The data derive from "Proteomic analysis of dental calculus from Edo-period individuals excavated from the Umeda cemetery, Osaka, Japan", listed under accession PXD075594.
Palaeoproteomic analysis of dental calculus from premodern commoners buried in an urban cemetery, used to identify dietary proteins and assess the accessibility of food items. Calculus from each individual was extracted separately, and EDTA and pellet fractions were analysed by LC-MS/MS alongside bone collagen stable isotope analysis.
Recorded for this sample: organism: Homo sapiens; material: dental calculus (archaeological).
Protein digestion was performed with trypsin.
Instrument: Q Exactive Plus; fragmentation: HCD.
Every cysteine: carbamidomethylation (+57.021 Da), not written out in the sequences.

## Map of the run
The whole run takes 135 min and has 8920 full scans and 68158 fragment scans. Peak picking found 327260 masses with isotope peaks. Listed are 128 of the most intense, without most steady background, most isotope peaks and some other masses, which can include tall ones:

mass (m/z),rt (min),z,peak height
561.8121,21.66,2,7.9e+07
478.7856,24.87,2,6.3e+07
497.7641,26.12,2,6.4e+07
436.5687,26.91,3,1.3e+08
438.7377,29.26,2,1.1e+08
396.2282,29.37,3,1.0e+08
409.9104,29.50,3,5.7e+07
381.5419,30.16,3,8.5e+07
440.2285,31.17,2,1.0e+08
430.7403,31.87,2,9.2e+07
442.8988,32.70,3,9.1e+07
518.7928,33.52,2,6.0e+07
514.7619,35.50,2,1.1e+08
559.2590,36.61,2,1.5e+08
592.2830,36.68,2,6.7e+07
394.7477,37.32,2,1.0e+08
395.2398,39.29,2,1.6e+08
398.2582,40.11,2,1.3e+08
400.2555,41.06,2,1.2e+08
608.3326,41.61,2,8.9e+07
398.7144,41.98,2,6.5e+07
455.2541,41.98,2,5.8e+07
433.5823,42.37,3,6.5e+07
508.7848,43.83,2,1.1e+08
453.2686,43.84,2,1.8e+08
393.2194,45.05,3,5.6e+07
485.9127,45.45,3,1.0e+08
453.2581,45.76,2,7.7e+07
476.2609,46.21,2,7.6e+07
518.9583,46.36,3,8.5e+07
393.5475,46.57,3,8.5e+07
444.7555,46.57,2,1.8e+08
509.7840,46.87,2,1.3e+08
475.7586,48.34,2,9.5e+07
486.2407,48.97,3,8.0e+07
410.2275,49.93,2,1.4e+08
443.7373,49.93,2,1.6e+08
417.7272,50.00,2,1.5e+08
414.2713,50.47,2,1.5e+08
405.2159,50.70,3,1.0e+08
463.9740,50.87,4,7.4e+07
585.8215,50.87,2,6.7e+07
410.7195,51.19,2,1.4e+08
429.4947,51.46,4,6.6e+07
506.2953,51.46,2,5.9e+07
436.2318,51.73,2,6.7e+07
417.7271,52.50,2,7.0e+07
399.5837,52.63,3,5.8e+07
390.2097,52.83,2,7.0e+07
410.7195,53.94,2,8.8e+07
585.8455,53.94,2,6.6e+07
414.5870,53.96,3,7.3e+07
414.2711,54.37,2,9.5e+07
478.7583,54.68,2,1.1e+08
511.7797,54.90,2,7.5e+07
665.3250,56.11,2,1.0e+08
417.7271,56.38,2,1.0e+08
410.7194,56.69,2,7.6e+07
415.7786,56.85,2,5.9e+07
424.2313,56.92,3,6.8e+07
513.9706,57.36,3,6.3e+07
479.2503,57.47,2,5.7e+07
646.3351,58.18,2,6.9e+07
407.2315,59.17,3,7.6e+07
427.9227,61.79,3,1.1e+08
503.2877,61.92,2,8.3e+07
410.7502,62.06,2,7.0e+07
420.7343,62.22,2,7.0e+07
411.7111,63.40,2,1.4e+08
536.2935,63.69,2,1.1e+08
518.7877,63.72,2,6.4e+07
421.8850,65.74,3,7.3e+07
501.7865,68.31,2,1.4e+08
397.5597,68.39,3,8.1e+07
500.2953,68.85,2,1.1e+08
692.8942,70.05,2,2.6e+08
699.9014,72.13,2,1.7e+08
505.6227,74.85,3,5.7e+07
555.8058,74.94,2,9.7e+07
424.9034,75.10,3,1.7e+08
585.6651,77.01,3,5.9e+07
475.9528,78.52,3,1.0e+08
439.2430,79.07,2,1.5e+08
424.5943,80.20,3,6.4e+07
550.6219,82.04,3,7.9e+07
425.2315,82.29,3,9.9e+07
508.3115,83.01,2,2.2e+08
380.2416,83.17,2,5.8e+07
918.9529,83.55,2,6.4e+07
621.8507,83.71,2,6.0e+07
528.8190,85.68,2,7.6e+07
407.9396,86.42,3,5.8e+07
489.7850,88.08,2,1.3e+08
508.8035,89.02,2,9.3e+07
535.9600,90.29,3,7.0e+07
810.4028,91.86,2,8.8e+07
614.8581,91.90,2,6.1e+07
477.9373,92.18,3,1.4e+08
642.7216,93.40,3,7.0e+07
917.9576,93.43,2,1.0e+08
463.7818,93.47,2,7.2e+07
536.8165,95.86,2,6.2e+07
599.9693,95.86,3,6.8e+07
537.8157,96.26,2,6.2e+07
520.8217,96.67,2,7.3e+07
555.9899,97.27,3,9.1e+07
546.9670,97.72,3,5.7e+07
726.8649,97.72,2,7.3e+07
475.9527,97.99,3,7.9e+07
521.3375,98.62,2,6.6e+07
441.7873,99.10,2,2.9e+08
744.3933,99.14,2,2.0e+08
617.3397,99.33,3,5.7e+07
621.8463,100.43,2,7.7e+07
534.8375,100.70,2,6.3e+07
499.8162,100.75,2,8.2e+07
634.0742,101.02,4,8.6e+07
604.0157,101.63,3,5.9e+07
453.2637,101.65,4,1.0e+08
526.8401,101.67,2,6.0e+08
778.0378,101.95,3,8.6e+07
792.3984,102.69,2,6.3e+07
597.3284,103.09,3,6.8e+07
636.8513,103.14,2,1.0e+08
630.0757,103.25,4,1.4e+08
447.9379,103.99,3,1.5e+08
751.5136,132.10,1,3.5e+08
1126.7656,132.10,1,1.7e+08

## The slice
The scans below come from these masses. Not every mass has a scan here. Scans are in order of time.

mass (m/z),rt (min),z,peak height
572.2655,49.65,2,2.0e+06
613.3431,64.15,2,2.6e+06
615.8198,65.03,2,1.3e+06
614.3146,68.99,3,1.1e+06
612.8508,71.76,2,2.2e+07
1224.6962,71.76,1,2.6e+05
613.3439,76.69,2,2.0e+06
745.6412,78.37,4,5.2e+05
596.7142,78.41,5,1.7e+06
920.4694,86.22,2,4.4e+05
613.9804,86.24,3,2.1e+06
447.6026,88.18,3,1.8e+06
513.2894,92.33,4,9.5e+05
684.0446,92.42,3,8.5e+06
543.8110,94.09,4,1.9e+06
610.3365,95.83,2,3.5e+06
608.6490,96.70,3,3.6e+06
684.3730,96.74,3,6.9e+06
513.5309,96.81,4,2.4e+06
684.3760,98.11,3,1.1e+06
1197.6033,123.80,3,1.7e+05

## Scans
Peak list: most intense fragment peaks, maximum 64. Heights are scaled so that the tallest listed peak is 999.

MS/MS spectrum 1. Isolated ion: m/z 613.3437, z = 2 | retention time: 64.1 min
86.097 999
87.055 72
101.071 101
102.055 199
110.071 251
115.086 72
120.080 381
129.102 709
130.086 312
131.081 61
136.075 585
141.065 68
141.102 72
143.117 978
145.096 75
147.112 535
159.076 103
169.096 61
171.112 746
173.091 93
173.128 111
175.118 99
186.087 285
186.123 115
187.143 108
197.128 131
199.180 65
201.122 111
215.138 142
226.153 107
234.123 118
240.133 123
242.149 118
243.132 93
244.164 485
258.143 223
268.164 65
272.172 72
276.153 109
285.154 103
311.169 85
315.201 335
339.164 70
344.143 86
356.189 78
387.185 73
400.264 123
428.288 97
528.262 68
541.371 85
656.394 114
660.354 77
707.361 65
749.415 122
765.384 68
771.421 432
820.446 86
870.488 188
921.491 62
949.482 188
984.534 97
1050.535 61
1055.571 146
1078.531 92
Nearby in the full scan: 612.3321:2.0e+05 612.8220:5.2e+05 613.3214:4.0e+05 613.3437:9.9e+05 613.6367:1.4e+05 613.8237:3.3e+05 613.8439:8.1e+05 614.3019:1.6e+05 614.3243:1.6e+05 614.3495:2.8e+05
Best candidate: AVANVN(deam)DIIAPK
Certainty: 0.99
Peak labels:
86.097 999 Imm-L/I
87.055 72 Imm-N
101.071 101 ?
102.055 199 ?
110.071 251 ?
115.086 72 ?
120.080 381 ?
129.102 709 y1-H2O
130.086 312 y1-NH3
131.081 61 ?
136.075 585 ?
141.065 68 ?
141.102 72 internal AP-CO
143.117 978 a2
145.096 75 ?
147.112 535 y1
159.076 103 ?
169.096 61 internal AP
171.112 746 b2
173.091 93 ?
173.128 111 ?
175.118 99 ?
186.087 285 internal AN
186.123 115 ?
187.143 108 ?
197.128 131 ?
199.180 65 ?
201.122 111 ?
215.138 142 ?
226.153 107 y2-H2O
234.123 118 ?
240.133 123 ?
242.149 118 b3
243.132 93 ?
244.164 485 y2
258.143 223 ?
268.164 65 ?
272.172 72 ?
276.153 109 ?
285.154 103 internal VAN
311.169 85 ?
315.201 335 y3
339.164 70 b4-NH3
344.143 86 internal N(deam)DI
356.189 78 b4
387.185 73 ?
400.264 123 ?
428.288 97 y4
528.262 68 ?
541.371 85 y5
656.394 114 y6
660.354 77 ?
707.361 65 ?
749.415 122 ?
765.384 68 ?
771.421 432 y7
820.446 86 ?
870.488 188 y8
921.491 62 ?
949.482 188 ?
984.534 97 y9
1050.535 61 ?
1055.571 146 y10
1078.531 92 ?

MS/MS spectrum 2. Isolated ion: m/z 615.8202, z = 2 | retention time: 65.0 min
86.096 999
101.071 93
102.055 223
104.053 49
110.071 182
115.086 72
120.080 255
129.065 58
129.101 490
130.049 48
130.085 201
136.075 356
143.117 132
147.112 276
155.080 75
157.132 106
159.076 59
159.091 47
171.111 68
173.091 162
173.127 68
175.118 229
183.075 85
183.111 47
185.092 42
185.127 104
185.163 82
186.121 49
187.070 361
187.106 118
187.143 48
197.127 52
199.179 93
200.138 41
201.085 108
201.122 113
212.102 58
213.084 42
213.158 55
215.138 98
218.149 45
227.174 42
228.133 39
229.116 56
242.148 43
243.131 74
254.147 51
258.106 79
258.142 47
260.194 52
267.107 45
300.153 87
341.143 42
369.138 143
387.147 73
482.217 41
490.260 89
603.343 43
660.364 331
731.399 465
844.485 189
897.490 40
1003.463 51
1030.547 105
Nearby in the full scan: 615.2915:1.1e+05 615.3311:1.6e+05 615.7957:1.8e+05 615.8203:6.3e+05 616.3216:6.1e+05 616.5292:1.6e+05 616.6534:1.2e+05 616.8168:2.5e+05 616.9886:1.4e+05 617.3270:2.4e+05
Best candidate: EAGEIAGLTVDR
Certainty: 0.99
Peak labels:
86.096 999 Imm-L/I
101.071 93 internal AG-CO
102.055 223 a1
104.053 49 ?
110.071 182 ?
115.086 72 ?
120.080 255 ?
129.065 58 internal AG
129.101 490 ?
130.049 48 ?
130.085 201 ?
136.075 356 ?
143.117 132 internal GL-CO
147.112 276 ?
155.080 75 ?
157.132 106 internal IA-CO
159.076 59 internal GE-CO
159.091 47 ?
171.111 68 internal GL
173.091 162 a2
173.127 68 internal TV-CO
175.118 229 y1
183.075 85 b2-H2O
183.111 47 internal TV-H2O
185.092 42 ?
185.127 104 internal IA
185.163 82 ?
186.121 49 ?
187.070 361 internal GE
187.106 118 ?
187.143 48 internal LT-CO
197.127 52 internal LT-H2O
199.179 93 ?
200.138 41 ?
201.085 108 b2
201.122 113 internal TV
212.102 58 ?
213.084 42 ?
213.158 55 ?
215.138 98 internal LT
218.149 45 ?
227.174 42 ?
228.133 39 ?
229.116 56 ?
242.148 43 internal IAG
243.131 74 internal EI
254.147 51 ?
258.106 79 b3
258.142 47 ?
260.194 52 ?
267.107 45 ?
300.153 87 internal GEI
341.143 42 ?
369.138 143 b4-H2O
387.147 73 b4
482.217 41 b5-H2O
490.260 89 y4
603.343 43 y5
660.364 331 y6
731.399 465 y7
844.485 189 y8
897.490 40 ?
1003.463 51 ?
1030.547 105 y10

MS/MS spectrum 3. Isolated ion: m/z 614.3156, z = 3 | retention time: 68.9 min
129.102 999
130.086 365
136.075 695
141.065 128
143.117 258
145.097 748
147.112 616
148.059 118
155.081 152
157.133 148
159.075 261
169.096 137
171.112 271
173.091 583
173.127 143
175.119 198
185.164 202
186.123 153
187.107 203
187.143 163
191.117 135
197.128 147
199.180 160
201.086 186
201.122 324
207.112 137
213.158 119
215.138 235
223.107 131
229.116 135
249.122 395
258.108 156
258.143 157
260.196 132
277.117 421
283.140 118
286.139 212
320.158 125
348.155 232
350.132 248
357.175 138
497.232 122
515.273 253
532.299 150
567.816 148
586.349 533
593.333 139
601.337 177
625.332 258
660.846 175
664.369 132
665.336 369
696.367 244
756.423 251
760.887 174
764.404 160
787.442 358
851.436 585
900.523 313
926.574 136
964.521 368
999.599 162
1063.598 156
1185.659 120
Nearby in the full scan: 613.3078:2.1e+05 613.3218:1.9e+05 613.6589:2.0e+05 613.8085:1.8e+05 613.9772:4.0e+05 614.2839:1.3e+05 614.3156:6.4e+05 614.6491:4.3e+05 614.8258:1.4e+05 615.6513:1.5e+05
Best candidate: TAFEAADAVISVSAGM(ox)RK selected as M+1
Certainty: 0.99
Peak labels:
129.102 999 y1-H2O
130.086 365 y1-NH3
136.075 695 ?
141.065 128 ?
143.117 258 ?
145.097 748 a2
147.112 616 y1
148.059 118 ?
155.081 152 b2-H2O
157.133 148 ?
159.075 261 ?
169.096 137 ?
171.112 271 ?
173.091 583 b2
173.127 143 ?
175.119 198 ?
185.164 202 ?
186.123 153 ?
187.107 203 ?
187.143 163 ?
191.117 135 ?
197.128 147 ?
199.180 160 ?
201.086 186 ?
201.122 324 ?
207.112 137 ?
213.158 119 ?
215.138 235 ?
223.107 131 ?
229.116 135 ?
249.122 395 ?
258.108 156 internal AAD
258.143 157 internal VSA
260.196 132 ?
277.117 421 ?
283.140 118 ?
286.139 212 internal DAV
320.158 125 b3
348.155 232 internal AFE
350.132 248 ?
357.175 138 internal ADAV
497.232 122 ?
515.273 253 ?
532.299 150 y10^2
567.816 148 y11^2
586.349 533 ?
593.333 139 y12-CH4SO^2
601.337 177 y6-CH4SO
625.332 258 y12^2
660.846 175 y13^2
664.369 132 y14-CH4SO^2
665.336 369 y6
696.367 244 y14^2
756.423 251 ?
760.887 174 y15^2
764.404 160 y7
787.442 358 y8-CH4SO
851.436 585 y8
900.523 313 y9-CH4SO
926.574 136 ?
964.521 368 y9
999.599 162 ?
1063.598 156 y10
1185.659 120 y12-CH4SO

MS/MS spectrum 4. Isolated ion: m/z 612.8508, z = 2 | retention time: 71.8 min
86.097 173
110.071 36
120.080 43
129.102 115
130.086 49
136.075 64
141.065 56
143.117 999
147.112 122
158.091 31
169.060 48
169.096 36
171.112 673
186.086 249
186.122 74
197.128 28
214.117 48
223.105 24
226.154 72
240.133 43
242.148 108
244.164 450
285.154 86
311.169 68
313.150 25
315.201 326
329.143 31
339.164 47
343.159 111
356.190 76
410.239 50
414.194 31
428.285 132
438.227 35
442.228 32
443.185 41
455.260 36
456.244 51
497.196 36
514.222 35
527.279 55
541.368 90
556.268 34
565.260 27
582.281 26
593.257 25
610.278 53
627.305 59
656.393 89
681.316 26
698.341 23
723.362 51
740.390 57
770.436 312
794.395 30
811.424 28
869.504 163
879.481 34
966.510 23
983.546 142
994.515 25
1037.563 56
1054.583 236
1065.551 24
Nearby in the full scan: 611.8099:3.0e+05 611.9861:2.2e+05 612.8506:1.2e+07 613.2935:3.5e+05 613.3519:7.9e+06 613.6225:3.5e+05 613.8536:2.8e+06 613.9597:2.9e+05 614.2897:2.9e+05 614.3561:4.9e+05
Compared with scan 1, this peptide measures about 0.99 Da lighter. The peaks in common include scan 1's b3, b4, y1, y2, y3, y4, y5 and y6. Moved by the same mass: scan 1's y7 to 770.436, y8 to 869.504, y9 to 983.546, y10 to 1054.583.
Best candidate: AVANVNDIIAPK
Certainty: 0.99
Peak labels:
86.097 173 Imm-L/I
110.071 36 ?
120.080 43 ?
129.102 115 y1-H2O
130.086 49 y1-NH3
136.075 64 ?
141.065 56 ?
143.117 999 a2
147.112 122 y1
158.091 31 internal AN-CO
169.060 48 ?
169.096 36 internal AP
171.112 673 b2
186.086 249 internal AN
186.122 74 internal NV-CO
197.128 28 ?
214.117 48 internal NV
223.105 24 ?
226.154 72 y2-H2O
240.133 43 ?
242.148 108 b3
244.164 450 y2
285.154 86 internal VAN
311.169 68 ?
313.150 25 ?
315.201 326 y3
329.143 31 internal VND
339.164 47 b4-NH3
343.159 111 internal NDI
356.190 76 b4
410.239 50 ?
414.194 31 ?
428.285 132 y4
438.227 35 b5-NH3
442.228 32 internal VNDI
443.185 41 internal NVND
455.260 36 b5
456.244 51 internal NDII
497.196 36 ?
514.222 35 ?
527.279 55 ?
541.368 90 y5
556.268 34 ?
565.260 27 ?
582.281 26 ?
593.257 25 ?
610.278 53 ?
627.305 59 ?
656.393 89 y6
681.316 26 ?
698.341 23 ?
723.362 51 ?
740.390 57 ?
770.436 312 y7
794.395 30 ?
811.424 28 ?
869.504 163 y8
879.481 34 ?
966.510 23 ?
983.546 142 y9
994.515 25 ?
1037.563 56 y10-NH3
1054.583 236 y10
1065.551 24 ?

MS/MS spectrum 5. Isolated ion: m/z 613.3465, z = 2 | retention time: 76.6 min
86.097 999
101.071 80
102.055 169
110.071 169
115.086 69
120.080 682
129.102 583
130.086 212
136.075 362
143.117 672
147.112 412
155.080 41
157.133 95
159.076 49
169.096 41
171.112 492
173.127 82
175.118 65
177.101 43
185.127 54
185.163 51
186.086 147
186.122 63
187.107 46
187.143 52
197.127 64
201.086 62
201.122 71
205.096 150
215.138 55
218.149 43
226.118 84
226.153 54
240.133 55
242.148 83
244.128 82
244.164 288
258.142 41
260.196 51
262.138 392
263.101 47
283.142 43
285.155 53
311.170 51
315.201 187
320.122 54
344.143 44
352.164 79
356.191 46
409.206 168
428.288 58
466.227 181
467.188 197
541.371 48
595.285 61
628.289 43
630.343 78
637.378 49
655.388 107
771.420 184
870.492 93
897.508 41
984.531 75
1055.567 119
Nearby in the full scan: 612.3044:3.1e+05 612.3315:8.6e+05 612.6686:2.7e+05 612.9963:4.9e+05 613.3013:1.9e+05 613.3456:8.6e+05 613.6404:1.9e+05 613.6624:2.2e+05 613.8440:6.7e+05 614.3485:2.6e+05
Same precursor as scan 1, but 13 min later. The peaks in common include that scan's y2, y3, y4, y5, y7, y8, y9 and y10.
Best candidate: AVANVN(deam)DIIAPK
Certainty: 0.90
Peak labels:
86.097 999 Imm-L/I
101.071 80 ?
102.055 169 ?
110.071 169 ?
115.086 69 ?
120.080 682 ?
129.102 583 y1-H2O
130.086 212 y1-NH3
136.075 362 ?
143.117 672 a2
147.112 412 y1
155.080 41 ?
157.133 95 internal IA-CO
159.076 49 ?
169.096 41 internal AP
171.112 492 b2
173.127 82 ?
175.118 65 ?
177.101 43 ?
185.127 54 internal IA
185.163 51 ?
186.086 147 internal AN
186.122 63 ?
187.107 46 ?
187.143 52 ?
197.127 64 ?
201.086 62 ?
201.122 71 ?
205.096 150 ?
215.138 55 ?
218.149 43 ?
226.118 84 ?
226.153 54 y2-H2O
240.133 55 ?
242.148 83 b3
244.128 82 ?
244.164 288 y2
258.142 41 ?
260.196 51 ?
262.138 392 ?
263.101 47 ?
283.142 43 ?
285.155 53 internal VAN
311.170 51 ?
315.201 187 y3
320.122 54 ?
344.143 44 internal N(deam)DI
352.164 79 ?
356.191 46 b4
409.206 168 ?
428.288 58 y4
466.227 181 ?
467.188 197 ?
541.371 48 y5
595.285 61 ?
628.289 43 ?
630.343 78 ?
637.378 49 ?
655.388 107 ?
771.420 184 y7
870.492 93 y8
897.508 41 ?
984.531 75 y9
1055.567 119 y10

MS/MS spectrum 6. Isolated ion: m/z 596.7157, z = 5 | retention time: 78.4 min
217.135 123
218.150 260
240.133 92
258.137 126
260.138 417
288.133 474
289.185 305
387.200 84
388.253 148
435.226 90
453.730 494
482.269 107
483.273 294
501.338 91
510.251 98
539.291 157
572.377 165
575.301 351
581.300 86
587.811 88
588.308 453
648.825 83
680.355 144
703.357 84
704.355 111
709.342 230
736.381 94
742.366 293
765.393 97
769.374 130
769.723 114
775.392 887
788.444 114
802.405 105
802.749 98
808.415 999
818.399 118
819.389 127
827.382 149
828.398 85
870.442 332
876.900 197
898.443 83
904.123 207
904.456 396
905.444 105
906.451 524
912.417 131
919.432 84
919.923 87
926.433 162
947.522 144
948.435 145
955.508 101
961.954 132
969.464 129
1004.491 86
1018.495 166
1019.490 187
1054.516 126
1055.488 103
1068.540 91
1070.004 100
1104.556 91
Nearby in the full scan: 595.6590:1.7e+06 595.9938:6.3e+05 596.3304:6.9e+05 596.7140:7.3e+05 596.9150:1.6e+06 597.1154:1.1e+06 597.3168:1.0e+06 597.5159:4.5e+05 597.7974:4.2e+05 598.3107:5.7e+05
Best candidate: LGVTWVVVGHSERREYHGETDALVAAK
Certainty: 0.90
Peak labels:
217.135 123 ?
218.150 260 y2
240.133 92 ?
258.137 126 ?
260.138 417 ?
288.133 474 ?
289.185 305 y3
387.200 84 internal VTW
388.253 148 y4
435.226 90 ?
453.730 494 ?
482.269 107 ?
483.273 294 ?
501.338 91 y5
510.251 98 ?
539.291 157 b5-H2O
572.377 165 y6
575.301 351 ?
581.300 86 ?
587.811 88 ?
588.308 453 ?
648.825 83 ?
680.355 144 ?
703.357 84 ?
704.355 111 ?
709.342 230 y19^3
736.381 94 ?
742.366 293 y20^3
765.393 97 ?
769.374 130 ?
769.723 114 ?
775.392 887 y21^3
788.444 114 y8
802.405 105 ?
802.749 98 ?
808.415 999 y22^3
818.399 118 ?
819.389 127 ?
827.382 149 ?
828.398 85 ?
870.442 332 y23^3
876.900 197 ?
898.443 83 ?
904.123 207 y24^3
904.456 396 y24^3 13C
905.444 105 ?
906.451 524 ?
912.417 131 ?
919.432 84 ?
919.923 87 ?
926.433 162 ?
947.522 144 ?
948.435 145 ?
955.508 101 ?
961.954 132 ?
969.464 129 ?
1004.491 86 ?
1018.495 166 ?
1019.490 187 ?
1054.516 126 y19-H2O^2
1055.488 103 ?
1068.540 91 ?
1070.004 100 ?
1104.556 91 ?

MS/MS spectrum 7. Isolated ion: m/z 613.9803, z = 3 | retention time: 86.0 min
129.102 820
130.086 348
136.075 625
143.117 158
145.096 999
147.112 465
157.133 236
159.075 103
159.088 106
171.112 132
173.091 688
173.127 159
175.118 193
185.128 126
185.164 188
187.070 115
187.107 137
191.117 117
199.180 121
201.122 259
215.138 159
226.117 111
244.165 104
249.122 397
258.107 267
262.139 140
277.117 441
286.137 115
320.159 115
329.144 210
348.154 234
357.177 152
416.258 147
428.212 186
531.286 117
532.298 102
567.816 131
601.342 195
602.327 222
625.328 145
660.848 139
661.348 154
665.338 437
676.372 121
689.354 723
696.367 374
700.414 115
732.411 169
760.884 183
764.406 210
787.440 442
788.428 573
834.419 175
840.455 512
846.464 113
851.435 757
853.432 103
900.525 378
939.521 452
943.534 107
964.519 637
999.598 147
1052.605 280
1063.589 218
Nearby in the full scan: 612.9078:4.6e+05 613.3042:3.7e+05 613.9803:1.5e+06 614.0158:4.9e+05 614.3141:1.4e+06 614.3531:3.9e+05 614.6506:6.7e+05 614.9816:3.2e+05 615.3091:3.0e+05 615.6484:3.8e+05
Best candidate: TAFEAADAVISVSAGM(ox)RK
Certainty: 0.99
Peak labels:
129.102 820 y1-H2O
130.086 348 y1-NH3
136.075 625 ?
143.117 158 ?
145.096 999 a2
147.112 465 y1
157.133 236 ?
159.075 103 ?
159.088 106 ?
171.112 132 ?
173.091 688 b2
173.127 159 ?
175.118 193 ?
185.128 126 ?
185.164 188 ?
187.070 115 ?
187.107 137 ?
191.117 117 ?
199.180 121 ?
201.122 259 ?
215.138 159 ?
226.117 111 ?
244.165 104 ?
249.122 397 ?
258.107 267 internal AAD
262.139 140 ?
277.117 441 ?
286.137 115 internal DAV
320.159 115 b3
329.144 210 internal AADA
348.154 234 internal AFE
357.177 152 internal ADAV
416.258 147 ?
428.212 186 ?
531.286 117 ?
532.298 102 y10^2
567.816 131 y11^2
601.342 195 y6-CH4SO
602.327 222 ?
625.328 145 y12^2
660.848 139 y13^2
661.348 154 y13^2 13C
665.338 437 y6
676.372 121 ?
689.354 723 ?
696.367 374 y14^2
700.414 115 ?
732.411 169 ?
760.884 183 y15^2
764.406 210 y7
787.440 442 y8-CH4SO
788.428 573 ?
834.419 175 y16^2
840.455 512 ?
846.464 113 ?
851.435 757 y8
853.432 103 ?
900.525 378 y9-CH4SO
939.521 452 ?
943.534 107 ?
964.519 637 y9
999.598 147 ?
1052.605 280 ?
1063.589 218 y10

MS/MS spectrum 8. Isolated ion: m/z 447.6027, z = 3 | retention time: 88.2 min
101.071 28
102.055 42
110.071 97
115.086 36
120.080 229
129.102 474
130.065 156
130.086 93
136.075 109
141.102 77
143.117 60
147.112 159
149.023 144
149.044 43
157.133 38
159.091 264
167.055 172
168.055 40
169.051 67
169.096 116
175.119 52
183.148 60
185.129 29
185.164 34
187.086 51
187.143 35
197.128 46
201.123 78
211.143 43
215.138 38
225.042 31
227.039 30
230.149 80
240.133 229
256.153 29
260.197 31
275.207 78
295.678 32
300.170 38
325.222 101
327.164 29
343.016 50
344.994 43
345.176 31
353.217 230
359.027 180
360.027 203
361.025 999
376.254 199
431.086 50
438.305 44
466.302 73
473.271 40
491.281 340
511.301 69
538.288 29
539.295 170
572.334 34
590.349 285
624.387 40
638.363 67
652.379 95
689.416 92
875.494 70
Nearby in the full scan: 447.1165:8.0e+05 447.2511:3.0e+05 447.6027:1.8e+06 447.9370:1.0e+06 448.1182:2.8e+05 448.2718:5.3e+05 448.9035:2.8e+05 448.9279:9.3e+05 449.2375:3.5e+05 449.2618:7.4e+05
Best candidate: unknown

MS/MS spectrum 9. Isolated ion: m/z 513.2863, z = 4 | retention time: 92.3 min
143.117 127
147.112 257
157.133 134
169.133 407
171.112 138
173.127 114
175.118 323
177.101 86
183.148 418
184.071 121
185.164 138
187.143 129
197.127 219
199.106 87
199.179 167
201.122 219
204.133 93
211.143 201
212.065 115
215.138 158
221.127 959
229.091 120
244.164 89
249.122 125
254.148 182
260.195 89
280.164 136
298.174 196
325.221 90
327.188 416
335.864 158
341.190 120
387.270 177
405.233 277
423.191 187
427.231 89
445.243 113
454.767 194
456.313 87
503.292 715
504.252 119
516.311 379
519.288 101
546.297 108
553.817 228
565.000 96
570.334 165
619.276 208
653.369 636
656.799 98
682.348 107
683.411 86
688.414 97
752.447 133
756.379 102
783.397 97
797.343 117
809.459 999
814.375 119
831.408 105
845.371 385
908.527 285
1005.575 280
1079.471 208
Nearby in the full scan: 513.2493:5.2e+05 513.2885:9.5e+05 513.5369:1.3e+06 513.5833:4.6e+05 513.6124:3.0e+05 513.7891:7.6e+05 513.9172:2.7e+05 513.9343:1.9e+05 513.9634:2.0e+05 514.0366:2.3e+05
Best candidate: NNEFRVAITPVGVHELVR
Certainty: 0.99
Peak labels:
143.117 127 internal VA-CO
147.112 257 ?
157.133 134 ?
169.133 407 internal PV-CO
171.112 138 internal VA
173.127 114 ?
175.118 323 y1
177.101 86 ?
183.148 418 ?
184.071 121 ?
185.164 138 ?
187.143 129 internal IT-CO
197.127 219 internal PV
199.106 87 internal TP
199.179 167 ?
201.122 219 ?
204.133 93 ?
211.143 201 ?
212.065 115 b2-NH3
215.138 158 internal IT
221.127 959 ?
229.091 120 b2
244.164 89 ?
249.122 125 ?
254.148 182 internal PVG
260.195 89 ?
280.164 136 internal TPV-H2O
298.174 196 internal TPV
325.221 90 ?
327.188 416 y5^2
335.864 158 y9^3
341.190 120 ?
387.270 177 y3
405.233 277 y7^2
423.191 187 ?
427.231 89 ?
445.243 113 ?
454.767 194 y8^2
456.313 87 ?
503.292 715 y9^2
504.252 119 ?
516.311 379 y4
519.288 101 ?
546.297 108 ?
553.817 228 y10^2
565.000 96 y15^3
570.334 165 ?
619.276 208 ?
653.369 636 y5
656.799 98 ?
682.348 107 ?
683.411 86 ?
688.414 97 ?
752.447 133 ?
756.379 102 ?
783.397 97 ?
797.343 117 ?
809.459 999 y7
814.375 119 b7-NH3
831.408 105 b7
845.371 385 ?
908.527 285 y8
1005.575 280 y9
1079.471 208 ?

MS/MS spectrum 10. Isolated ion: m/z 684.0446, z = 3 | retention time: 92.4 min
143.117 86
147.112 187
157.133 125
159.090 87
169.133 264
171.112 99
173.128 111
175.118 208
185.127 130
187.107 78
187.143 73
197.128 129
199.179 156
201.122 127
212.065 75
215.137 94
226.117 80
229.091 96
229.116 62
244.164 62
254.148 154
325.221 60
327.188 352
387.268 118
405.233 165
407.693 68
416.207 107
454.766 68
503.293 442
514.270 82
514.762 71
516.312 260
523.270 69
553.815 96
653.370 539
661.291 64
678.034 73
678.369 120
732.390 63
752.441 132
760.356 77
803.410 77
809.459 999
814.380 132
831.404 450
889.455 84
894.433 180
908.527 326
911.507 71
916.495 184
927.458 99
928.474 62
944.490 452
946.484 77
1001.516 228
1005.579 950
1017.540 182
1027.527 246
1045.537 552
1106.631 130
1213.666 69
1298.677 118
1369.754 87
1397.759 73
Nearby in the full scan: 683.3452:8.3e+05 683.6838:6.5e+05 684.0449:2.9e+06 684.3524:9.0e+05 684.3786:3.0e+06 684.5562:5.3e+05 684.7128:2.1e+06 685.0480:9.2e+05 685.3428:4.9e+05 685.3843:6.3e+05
The same neutral mass as scan 9, in a different charge state and at about the same time. Recurring here: that scan's y5^2, y7, y7^2, y8, y8^2, y9, y9^2 and y10^2.
Best candidate: NNEFRVAITPVGVHELVR
Certainty: 0.99
Peak labels:
143.117 86 internal VA-CO
147.112 187 ?
157.133 125 internal AI-CO
159.090 87 ?
169.133 264 internal PV-CO
171.112 99 internal VA
173.128 111 ?
175.118 208 y1
185.127 130 internal AI
187.107 78 ?
187.143 73 internal IT-CO
197.128 129 internal PV
199.179 156 ?
201.122 127 ?
212.065 75 b2-NH3
215.137 94 internal IT
226.117 80 ?
229.091 96 b2
229.116 62 ?
244.164 62 ?
254.148 154 internal PVG
325.221 60 ?
327.188 352 y5^2
387.268 118 y3
405.233 165 y7^2
407.693 68 b7-NH3^2
416.207 107 b7^2
454.766 68 y8^2
503.293 442 y9^2
514.270 82 b9-H2O^2
514.762 71 b9-NH3^2
516.312 260 y4
523.270 69 b9^2
553.815 96 y10^2
653.370 539 y5
661.291 64 ?
678.034 73 p-H2O^3
678.369 120 p-NH3^3
732.390 63 ?
752.441 132 y6
760.356 77 ?
803.410 77 a7
809.459 999 y7
814.380 132 b7-NH3
831.404 450 b7
889.455 84 ?
894.433 180 ?
908.527 326 y8
911.507 71 ?
916.495 184 a8
927.458 99 b8-NH3
928.474 62 ?
944.490 452 b8
946.484 77 ?
1001.516 228 ?
1005.579 950 y9
1017.540 182 a9
1027.527 246 b9-H2O
1045.537 552 b9
1106.631 130 y10
1213.666 69 ?
1298.677 118 b12
1369.754 87 a13
1397.759 73 b13

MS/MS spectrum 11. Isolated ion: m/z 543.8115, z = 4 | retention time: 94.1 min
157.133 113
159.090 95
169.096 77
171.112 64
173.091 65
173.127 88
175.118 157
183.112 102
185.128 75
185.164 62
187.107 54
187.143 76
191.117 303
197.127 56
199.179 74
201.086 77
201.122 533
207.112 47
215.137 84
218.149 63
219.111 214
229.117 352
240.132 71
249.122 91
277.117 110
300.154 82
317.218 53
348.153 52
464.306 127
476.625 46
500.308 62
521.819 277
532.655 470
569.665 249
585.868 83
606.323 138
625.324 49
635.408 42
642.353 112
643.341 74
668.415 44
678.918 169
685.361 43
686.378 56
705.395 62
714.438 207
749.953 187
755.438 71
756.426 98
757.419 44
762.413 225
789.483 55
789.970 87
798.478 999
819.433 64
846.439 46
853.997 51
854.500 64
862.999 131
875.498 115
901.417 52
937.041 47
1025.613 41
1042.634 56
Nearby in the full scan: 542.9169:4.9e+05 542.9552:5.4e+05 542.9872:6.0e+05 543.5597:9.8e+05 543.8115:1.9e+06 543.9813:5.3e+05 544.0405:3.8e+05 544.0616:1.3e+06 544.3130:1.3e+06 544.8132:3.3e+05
Best candidate: VEAFEPAASVKDRIALSIVR selected as M+1
Certainty: 0.99
Peak labels:
157.133 113 internal IA-CO
159.090 95 ?
169.096 77 internal PA
171.112 64 ?
173.091 65 internal EA-CO
173.127 88 ?
175.118 157 y1
183.112 102 ?
185.128 75 internal IA
185.164 62 ?
187.107 54 internal SV
187.143 76 ?
191.117 303 internal AF-CO
197.127 56 ?
199.179 74 ?
201.086 77 internal EA
201.122 533 a2
207.112 47 ?
215.137 84 ?
218.149 63 ?
219.111 214 internal AF
229.117 352 b2
240.132 71 internal PAA
249.122 91 internal FE-CO
277.117 110 internal FE
300.154 82 b3
317.218 53 ?
348.153 52 internal EAF
464.306 127 y8^2
476.625 46 y13^3
500.308 62 y14^3
521.819 277 y9^2
532.655 470 y15^3
569.665 249 ?
585.868 83 y10^2
606.323 138 ?
625.324 49 ?
635.408 42 y11^2
642.353 112 ?
643.341 74 ?
668.415 44 ?
678.918 169 y12^2
685.361 43 ?
686.378 56 ?
705.395 62 ?
714.438 207 y13^2
749.953 187 y14^2
755.438 71 ?
756.426 98 ?
757.419 44 ?
762.413 225 ?
789.483 55 y15-H2O^2
789.970 87 y15-NH3^2
798.478 999 y15^2
819.433 64 ?
846.439 46 ?
853.997 51 y16-H2O^2
854.500 64 y16-H2O^2 13C
862.999 131 y16^2
875.498 115 ?
901.417 52 ?
937.041 47 ?
1025.613 41 y9-NH3
1042.634 56 y9

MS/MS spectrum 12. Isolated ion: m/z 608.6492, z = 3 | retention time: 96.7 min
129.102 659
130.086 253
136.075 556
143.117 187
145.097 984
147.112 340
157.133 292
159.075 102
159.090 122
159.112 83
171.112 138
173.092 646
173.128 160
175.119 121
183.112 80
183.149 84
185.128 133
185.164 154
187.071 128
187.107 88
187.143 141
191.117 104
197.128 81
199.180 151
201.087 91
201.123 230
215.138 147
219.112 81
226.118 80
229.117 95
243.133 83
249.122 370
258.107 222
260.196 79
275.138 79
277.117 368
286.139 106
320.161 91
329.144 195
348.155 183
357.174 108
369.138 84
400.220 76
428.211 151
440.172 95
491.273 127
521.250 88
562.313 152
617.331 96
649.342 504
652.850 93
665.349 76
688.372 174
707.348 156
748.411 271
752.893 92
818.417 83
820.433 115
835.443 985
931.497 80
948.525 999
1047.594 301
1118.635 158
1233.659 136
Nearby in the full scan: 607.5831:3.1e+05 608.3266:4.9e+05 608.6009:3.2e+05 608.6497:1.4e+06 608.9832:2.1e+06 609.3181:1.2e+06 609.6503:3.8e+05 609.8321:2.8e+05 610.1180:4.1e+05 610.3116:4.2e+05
Relative to scan 7, the neutral mass is about 15.99 Da lighter. The peaks in common include scan 7's b2, b3 and y1. Shifted by that mass: that scan's y6 to 649.342, y7 to 748.411, y8 to 835.443, y9 to 948.525, y10 to 1047.594.
Best candidate: TAFEAADAVISVSAGMRK
Certainty: 0.99
Peak labels:
129.102 659 y1-H2O
130.086 253 y1-NH3
136.075 556 ?
143.117 187 internal AV-CO
145.097 984 a2
147.112 340 y1
157.133 292 ?
159.075 102 internal SA
159.090 122 ?
159.112 83 internal SV-CO
171.112 138 internal AV
173.092 646 b2
173.128 160 internal IS-CO
175.119 121 ?
183.112 80 internal IS-H2O
183.149 84 ?
185.128 133 ?
185.164 154 ?
187.071 128 internal AD
187.107 88 internal SV
187.143 141 ?
191.117 104 internal AF-CO
197.128 81 ?
199.180 151 ?
201.087 91 internal EA
201.123 230 internal IS
215.138 147 ?
219.112 81 internal AF
226.118 80 ?
229.117 95 ?
243.133 83 ?
249.122 370 internal FE-CO
258.107 222 internal AAD
260.196 79 ?
275.138 79 ?
277.117 368 internal FE
286.139 106 internal DAV
320.161 91 b3
329.144 195 internal AADA
348.155 183 internal AFE
357.174 108 internal ADAV
369.138 84 ?
400.220 76 ?
428.211 151 ?
440.172 95 ?
491.273 127 y4
521.250 88 ?
562.313 152 y5
617.331 96 y12^2
649.342 504 y6
652.850 93 y13^2
665.349 76 ?
688.372 174 y14^2
707.348 156 ?
748.411 271 y7
752.893 92 y15^2
818.417 83 y8-NH3
820.433 115 ?
835.443 985 y8
931.497 80 y9-NH3
948.525 999 y9
1047.594 301 y10
1118.635 158 y11
1233.659 136 y12

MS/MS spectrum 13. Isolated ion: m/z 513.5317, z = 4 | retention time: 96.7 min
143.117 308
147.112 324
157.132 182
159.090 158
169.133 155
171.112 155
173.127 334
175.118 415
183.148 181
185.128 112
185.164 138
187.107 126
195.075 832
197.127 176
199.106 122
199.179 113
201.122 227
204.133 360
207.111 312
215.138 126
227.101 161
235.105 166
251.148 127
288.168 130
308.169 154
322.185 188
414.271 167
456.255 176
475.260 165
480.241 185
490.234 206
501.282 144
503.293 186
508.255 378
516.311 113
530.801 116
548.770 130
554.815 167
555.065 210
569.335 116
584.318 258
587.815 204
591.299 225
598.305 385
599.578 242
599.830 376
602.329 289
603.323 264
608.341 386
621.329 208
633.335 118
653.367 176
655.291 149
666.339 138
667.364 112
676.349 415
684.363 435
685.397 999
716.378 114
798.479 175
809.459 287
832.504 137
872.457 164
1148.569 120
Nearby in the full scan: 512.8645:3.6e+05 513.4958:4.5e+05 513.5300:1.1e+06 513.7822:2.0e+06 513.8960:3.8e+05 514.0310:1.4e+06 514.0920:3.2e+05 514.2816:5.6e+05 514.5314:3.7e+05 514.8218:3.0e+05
Best candidate: N(deam)NEFRVAITPVGVHELVR
Certainty: 0.15
Next best: KMGALTVGVVTRPFNFEGK (0.10); NN(deam)EFRVAITPVGVHELVR (0.10)
Peak labels for the first candidate:
143.117 308 ?
147.112 324 ?
157.132 182 ?
159.090 158 ?
169.133 155 ?
171.112 155 ?
173.127 334 ?
175.118 415 y1
183.148 181 ?
185.128 112 ?
185.164 138 ?
187.107 126 ?
195.075 832 ?
197.127 176 ?
199.106 122 ?
199.179 113 ?
201.122 227 ?
204.133 360 ?
207.111 312 ?
215.138 126 ?
227.101 161 ?
235.105 166 ?
251.148 127 ?
288.168 130 ?
308.169 154 ?
322.185 188 ?
414.271 167 ?
456.255 176 ?
475.260 165 ?
480.241 185 ?
490.234 206 ?
501.282 144 ?
503.293 186 y9^2
508.255 378 ?
516.311 113 y4
530.801 116 ?
548.770 130 ?
554.815 167 ?
555.065 210 ?
569.335 116 ?
584.318 258 ?
587.815 204 ?
591.299 225 ?
598.305 385 ?
599.578 242 ?
599.830 376 ?
602.329 289 ?
603.323 264 ?
608.341 386 ?
621.329 208 ?
633.335 118 ?
653.367 176 y5
655.291 149 ?
666.339 138 ?
667.364 112 ?
676.349 415 ?
684.363 435 ?
685.397 999 ?
716.378 114 ?
798.479 175 ?
809.459 287 y7
832.504 137 ?
872.457 164 ?
1148.569 120 ?

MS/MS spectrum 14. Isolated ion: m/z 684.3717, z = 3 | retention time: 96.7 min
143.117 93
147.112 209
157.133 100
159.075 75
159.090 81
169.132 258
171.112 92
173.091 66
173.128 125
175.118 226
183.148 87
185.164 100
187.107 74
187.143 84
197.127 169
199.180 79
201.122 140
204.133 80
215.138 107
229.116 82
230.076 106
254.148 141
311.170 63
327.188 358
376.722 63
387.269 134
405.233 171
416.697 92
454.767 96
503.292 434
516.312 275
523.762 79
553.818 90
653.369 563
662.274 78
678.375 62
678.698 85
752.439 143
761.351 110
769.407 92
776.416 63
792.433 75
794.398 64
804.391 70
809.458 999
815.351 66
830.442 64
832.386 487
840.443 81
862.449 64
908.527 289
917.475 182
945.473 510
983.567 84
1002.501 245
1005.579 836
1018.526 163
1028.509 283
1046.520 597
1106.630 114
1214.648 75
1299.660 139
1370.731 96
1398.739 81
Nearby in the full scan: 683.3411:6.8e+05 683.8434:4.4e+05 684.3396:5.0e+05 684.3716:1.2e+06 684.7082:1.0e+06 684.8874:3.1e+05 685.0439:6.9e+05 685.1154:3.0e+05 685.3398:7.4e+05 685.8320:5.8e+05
Against scan 9, the neutral mass is about 0.98 Da heavier. Shared peaks include scan 9's y5^2, y7, y7^2, y8, y8^2, y9, y9^2 and y10^2. Moved by the same mass: that scan's b2 to 230.076, b7 to 832.386.
Best candidate: N(deam)NEFRVAITPVGVHELVR
Certainty: 0.65
Next best: NN(deam)EFRVAITPVGVHELVR (0.30)
These differ only in where the modification sits.
Peak labels for the first candidate:
143.117 93 internal VA-CO
147.112 209 ?
157.133 100 ?
159.075 75 ?
159.090 81 ?
169.132 258 internal PV-CO
171.112 92 internal VA
173.091 66 ?
173.128 125 ?
175.118 226 y1
183.148 87 ?
185.164 100 ?
187.107 74 ?
187.143 84 internal IT-CO
197.127 169 internal PV
199.180 79 ?
201.122 140 ?
204.133 80 ?
215.138 107 internal IT
229.116 82 ?
230.076 106 b2
254.148 141 internal PVG
311.170 63 ?
327.188 358 y5^2
376.722 63 y6^2
387.269 134 y3
405.233 171 y7^2
416.697 92 b7^2
454.767 96 y8^2
503.292 434 y9^2
516.312 275 y4
523.762 79 b9^2
553.818 90 y10^2
653.369 563 y5
662.274 78 ?
678.375 62 ?
678.698 85 p-NH3^3
752.439 143 y6
761.351 110 b6
769.407 92 ?
776.416 63 ?
792.433 75 y7-NH3
794.398 64 ?
804.391 70 a7
809.458 999 y7
815.351 66 ?
830.442 64 ?
832.386 487 b7
840.443 81 ?
862.449 64 ?
908.527 289 y8
917.475 182 a8
945.473 510 b8
983.567 84 ?
1002.501 245 ?
1005.579 836 y9
1018.526 163 a9
1028.509 283 b9-H2O
1046.520 597 b9
1106.630 114 y10
1214.648 75 ?
1299.660 139 b12
1370.731 96 a13
1398.739 81 b13

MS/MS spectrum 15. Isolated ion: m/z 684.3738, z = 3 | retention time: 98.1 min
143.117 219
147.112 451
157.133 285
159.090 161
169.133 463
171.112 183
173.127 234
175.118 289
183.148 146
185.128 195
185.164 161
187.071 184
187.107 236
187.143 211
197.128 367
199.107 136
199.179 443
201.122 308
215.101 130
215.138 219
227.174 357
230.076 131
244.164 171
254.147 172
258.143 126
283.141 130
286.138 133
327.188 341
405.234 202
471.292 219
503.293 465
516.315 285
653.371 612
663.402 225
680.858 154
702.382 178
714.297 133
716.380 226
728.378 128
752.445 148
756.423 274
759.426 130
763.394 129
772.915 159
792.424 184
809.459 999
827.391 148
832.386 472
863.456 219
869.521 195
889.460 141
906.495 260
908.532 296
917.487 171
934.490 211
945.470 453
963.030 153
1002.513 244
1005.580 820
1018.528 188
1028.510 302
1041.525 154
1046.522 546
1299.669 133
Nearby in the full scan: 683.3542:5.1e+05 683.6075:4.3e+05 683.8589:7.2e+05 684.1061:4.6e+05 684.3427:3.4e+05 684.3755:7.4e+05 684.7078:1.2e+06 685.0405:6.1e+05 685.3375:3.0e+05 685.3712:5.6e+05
Relative to scan 9, the neutral mass is about 0.98 Da heavier. The peaks in common include that scan's y4, y5, y5^2, y7, y7^2, y8, y9 and y9^2. Moved by the same mass: that scan's b2 to 230.076, b7 to 832.386.
Best candidate: N(deam)NEFRVAITPVGVHELVR
Certainty: 0.60
Next best: NN(deam)EFRVAITPVGVHELVR (0.35)
These differ only in where the modification sits.
Peak labels for the first candidate:
143.117 219 internal VA-CO
147.112 451 ?
157.133 285 internal AI-CO
159.090 161 ?
169.133 463 internal PV-CO
171.112 183 internal VA
173.127 234 ?
175.118 289 y1
183.148 146 ?
185.128 195 internal AI
185.164 161 ?
187.071 184 ?
187.107 236 ?
187.143 211 internal IT-CO
197.128 367 internal PV
199.107 136 internal TP
199.179 443 ?
201.122 308 ?
215.101 130 ?
215.138 219 internal IT
227.174 357 ?
230.076 131 b2
244.164 171 ?
254.147 172 internal PVG
258.143 126 ?
283.141 130 ?
286.138 133 ?
327.188 341 y5^2
405.234 202 y7^2
471.292 219 ?
503.293 465 y9^2
516.315 285 y4
653.371 612 y5
663.402 225 ?
680.858 154 ?
702.382 178 ?
714.297 133 ?
716.380 226 ?
728.378 128 ?
752.445 148 y6
756.423 274 ?
759.426 130 ?
763.394 129 ?
772.915 159 ?
792.424 184 ?
809.459 999 y7
827.391 148 ?
832.386 472 b7
863.456 219 ?
869.521 195 ?
889.460 141 b16^2
906.495 260 ?
908.532 296 y8
917.487 171 ?
934.490 211 ?
945.470 453 b8
963.030 153 ?
1002.513 244 ?
1005.580 820 y9
1018.528 188 a9
1028.510 302 b9-H2O
1041.525 154 ?
1046.522 546 b9
1299.669 133 b12

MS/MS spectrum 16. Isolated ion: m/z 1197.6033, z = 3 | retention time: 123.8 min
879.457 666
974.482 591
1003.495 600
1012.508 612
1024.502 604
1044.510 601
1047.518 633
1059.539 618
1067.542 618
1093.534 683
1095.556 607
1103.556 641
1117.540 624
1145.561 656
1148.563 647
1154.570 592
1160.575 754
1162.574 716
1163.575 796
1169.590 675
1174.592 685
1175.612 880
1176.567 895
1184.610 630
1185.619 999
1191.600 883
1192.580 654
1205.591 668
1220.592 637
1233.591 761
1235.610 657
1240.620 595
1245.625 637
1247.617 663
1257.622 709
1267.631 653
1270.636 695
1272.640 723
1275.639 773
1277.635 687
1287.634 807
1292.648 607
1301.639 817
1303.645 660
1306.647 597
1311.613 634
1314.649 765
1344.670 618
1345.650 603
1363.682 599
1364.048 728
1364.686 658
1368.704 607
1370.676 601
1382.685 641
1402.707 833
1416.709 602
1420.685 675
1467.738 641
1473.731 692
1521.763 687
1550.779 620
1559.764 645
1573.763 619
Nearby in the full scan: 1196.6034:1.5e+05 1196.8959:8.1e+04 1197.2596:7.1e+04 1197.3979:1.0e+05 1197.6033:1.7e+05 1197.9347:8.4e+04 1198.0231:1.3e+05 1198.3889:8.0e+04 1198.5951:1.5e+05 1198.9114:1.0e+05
Best candidate: MSTGLAAKTGADVFGTISVAM(ox)VTPFTTTNNVDLDK selected as M+1
Certainty: 0.55
Peak labels:
879.457 666 ?
974.482 591 ?
1003.495 600 ?
1012.508 612 ?
1024.502 604 ?
1044.510 601 ?
1047.518 633 ?
1059.539 618 ?
1067.542 618 ?
1093.534 683 ?
1095.556 607 ?
1103.556 641 ?
1117.540 624 ?
1145.561 656 ?
1148.563 647 ?
1154.570 592 ?
1160.575 754 ?
1162.574 716 ?
1163.575 796 ?
1169.590 675 ?
1174.592 685 ?
1175.612 880 ?
1176.567 895 ?
1184.610 630 ?
1185.619 999 ?
1191.600 883 p-NH3^3
1192.580 654 ?
1205.591 668 ?
1220.592 637 ?
1233.591 761 ?
1235.610 657 b25^2
1240.620 595 ?
1245.625 637 ?
1247.617 663 ?
1257.622 709 ?
1267.631 653 y11
1270.636 695 ?
1272.640 723 ?
1275.639 773 ?
1277.635 687 b26-NH3^2
1287.634 807 ?
1292.648 607 y24-NH3^2
1301.639 817 ?
1303.645 660 ?
1306.647 597 ?
1311.613 634 ?
1314.649 765 ?
1344.670 618 ?
1345.650 603 ?
1363.682 599 ?
1364.048 728 ?
1364.686 658 y12
1368.704 607 ?
1370.676 601 ?
1382.685 641 ?
1402.707 833 ?
1416.709 602 ?
1420.685 675 ?
1467.738 641 ?
1473.731 692 ?
1521.763 687 ?
1550.779 620 b31^2
1559.764 645 ?
1573.763 619 ?

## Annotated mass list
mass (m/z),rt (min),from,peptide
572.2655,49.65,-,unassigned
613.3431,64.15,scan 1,AVANVN(deam)DIIAPK
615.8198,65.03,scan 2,EAGEIAGLTVDR
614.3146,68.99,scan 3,TAFEAADAVISVSAGM(ox)RK selected as M+1
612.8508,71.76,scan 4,AVANVNDIIAPK
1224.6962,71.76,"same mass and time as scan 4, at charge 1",AVANVNDIIAPK
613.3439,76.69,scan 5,AVANVN(deam)DIIAPK
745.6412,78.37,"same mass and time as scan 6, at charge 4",LGVTWVVVGHSERREYHGETDALVAAK
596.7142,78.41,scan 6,LGVTWVVVGHSERREYHGETDALVAAK
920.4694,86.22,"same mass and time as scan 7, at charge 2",TAFEAADAVISVSAGM(ox)RK
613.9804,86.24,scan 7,TAFEAADAVISVSAGM(ox)RK
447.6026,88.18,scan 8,unassigned
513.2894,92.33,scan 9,NNEFRVAITPVGVHELVR
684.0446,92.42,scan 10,NNEFRVAITPVGVHELVR
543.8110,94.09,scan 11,VEAFEPAASVKDRIALSIVR selected as M+1
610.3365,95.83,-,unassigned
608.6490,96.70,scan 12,TAFEAADAVISVSAGMRK
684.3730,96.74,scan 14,N(deam)NEFRVAITPVGVHELVR (site uncertain)
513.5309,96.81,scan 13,N(deam)NEFRVAITPVGVHELVR (only a guess)
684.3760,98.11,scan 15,N(deam)NEFRVAITPVGVHELVR (site uncertain)
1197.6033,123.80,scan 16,MSTGLAAKTGADVFGTISVAM(ox)VTPFTTTNNVDLDK selected as M+1 (uncertain)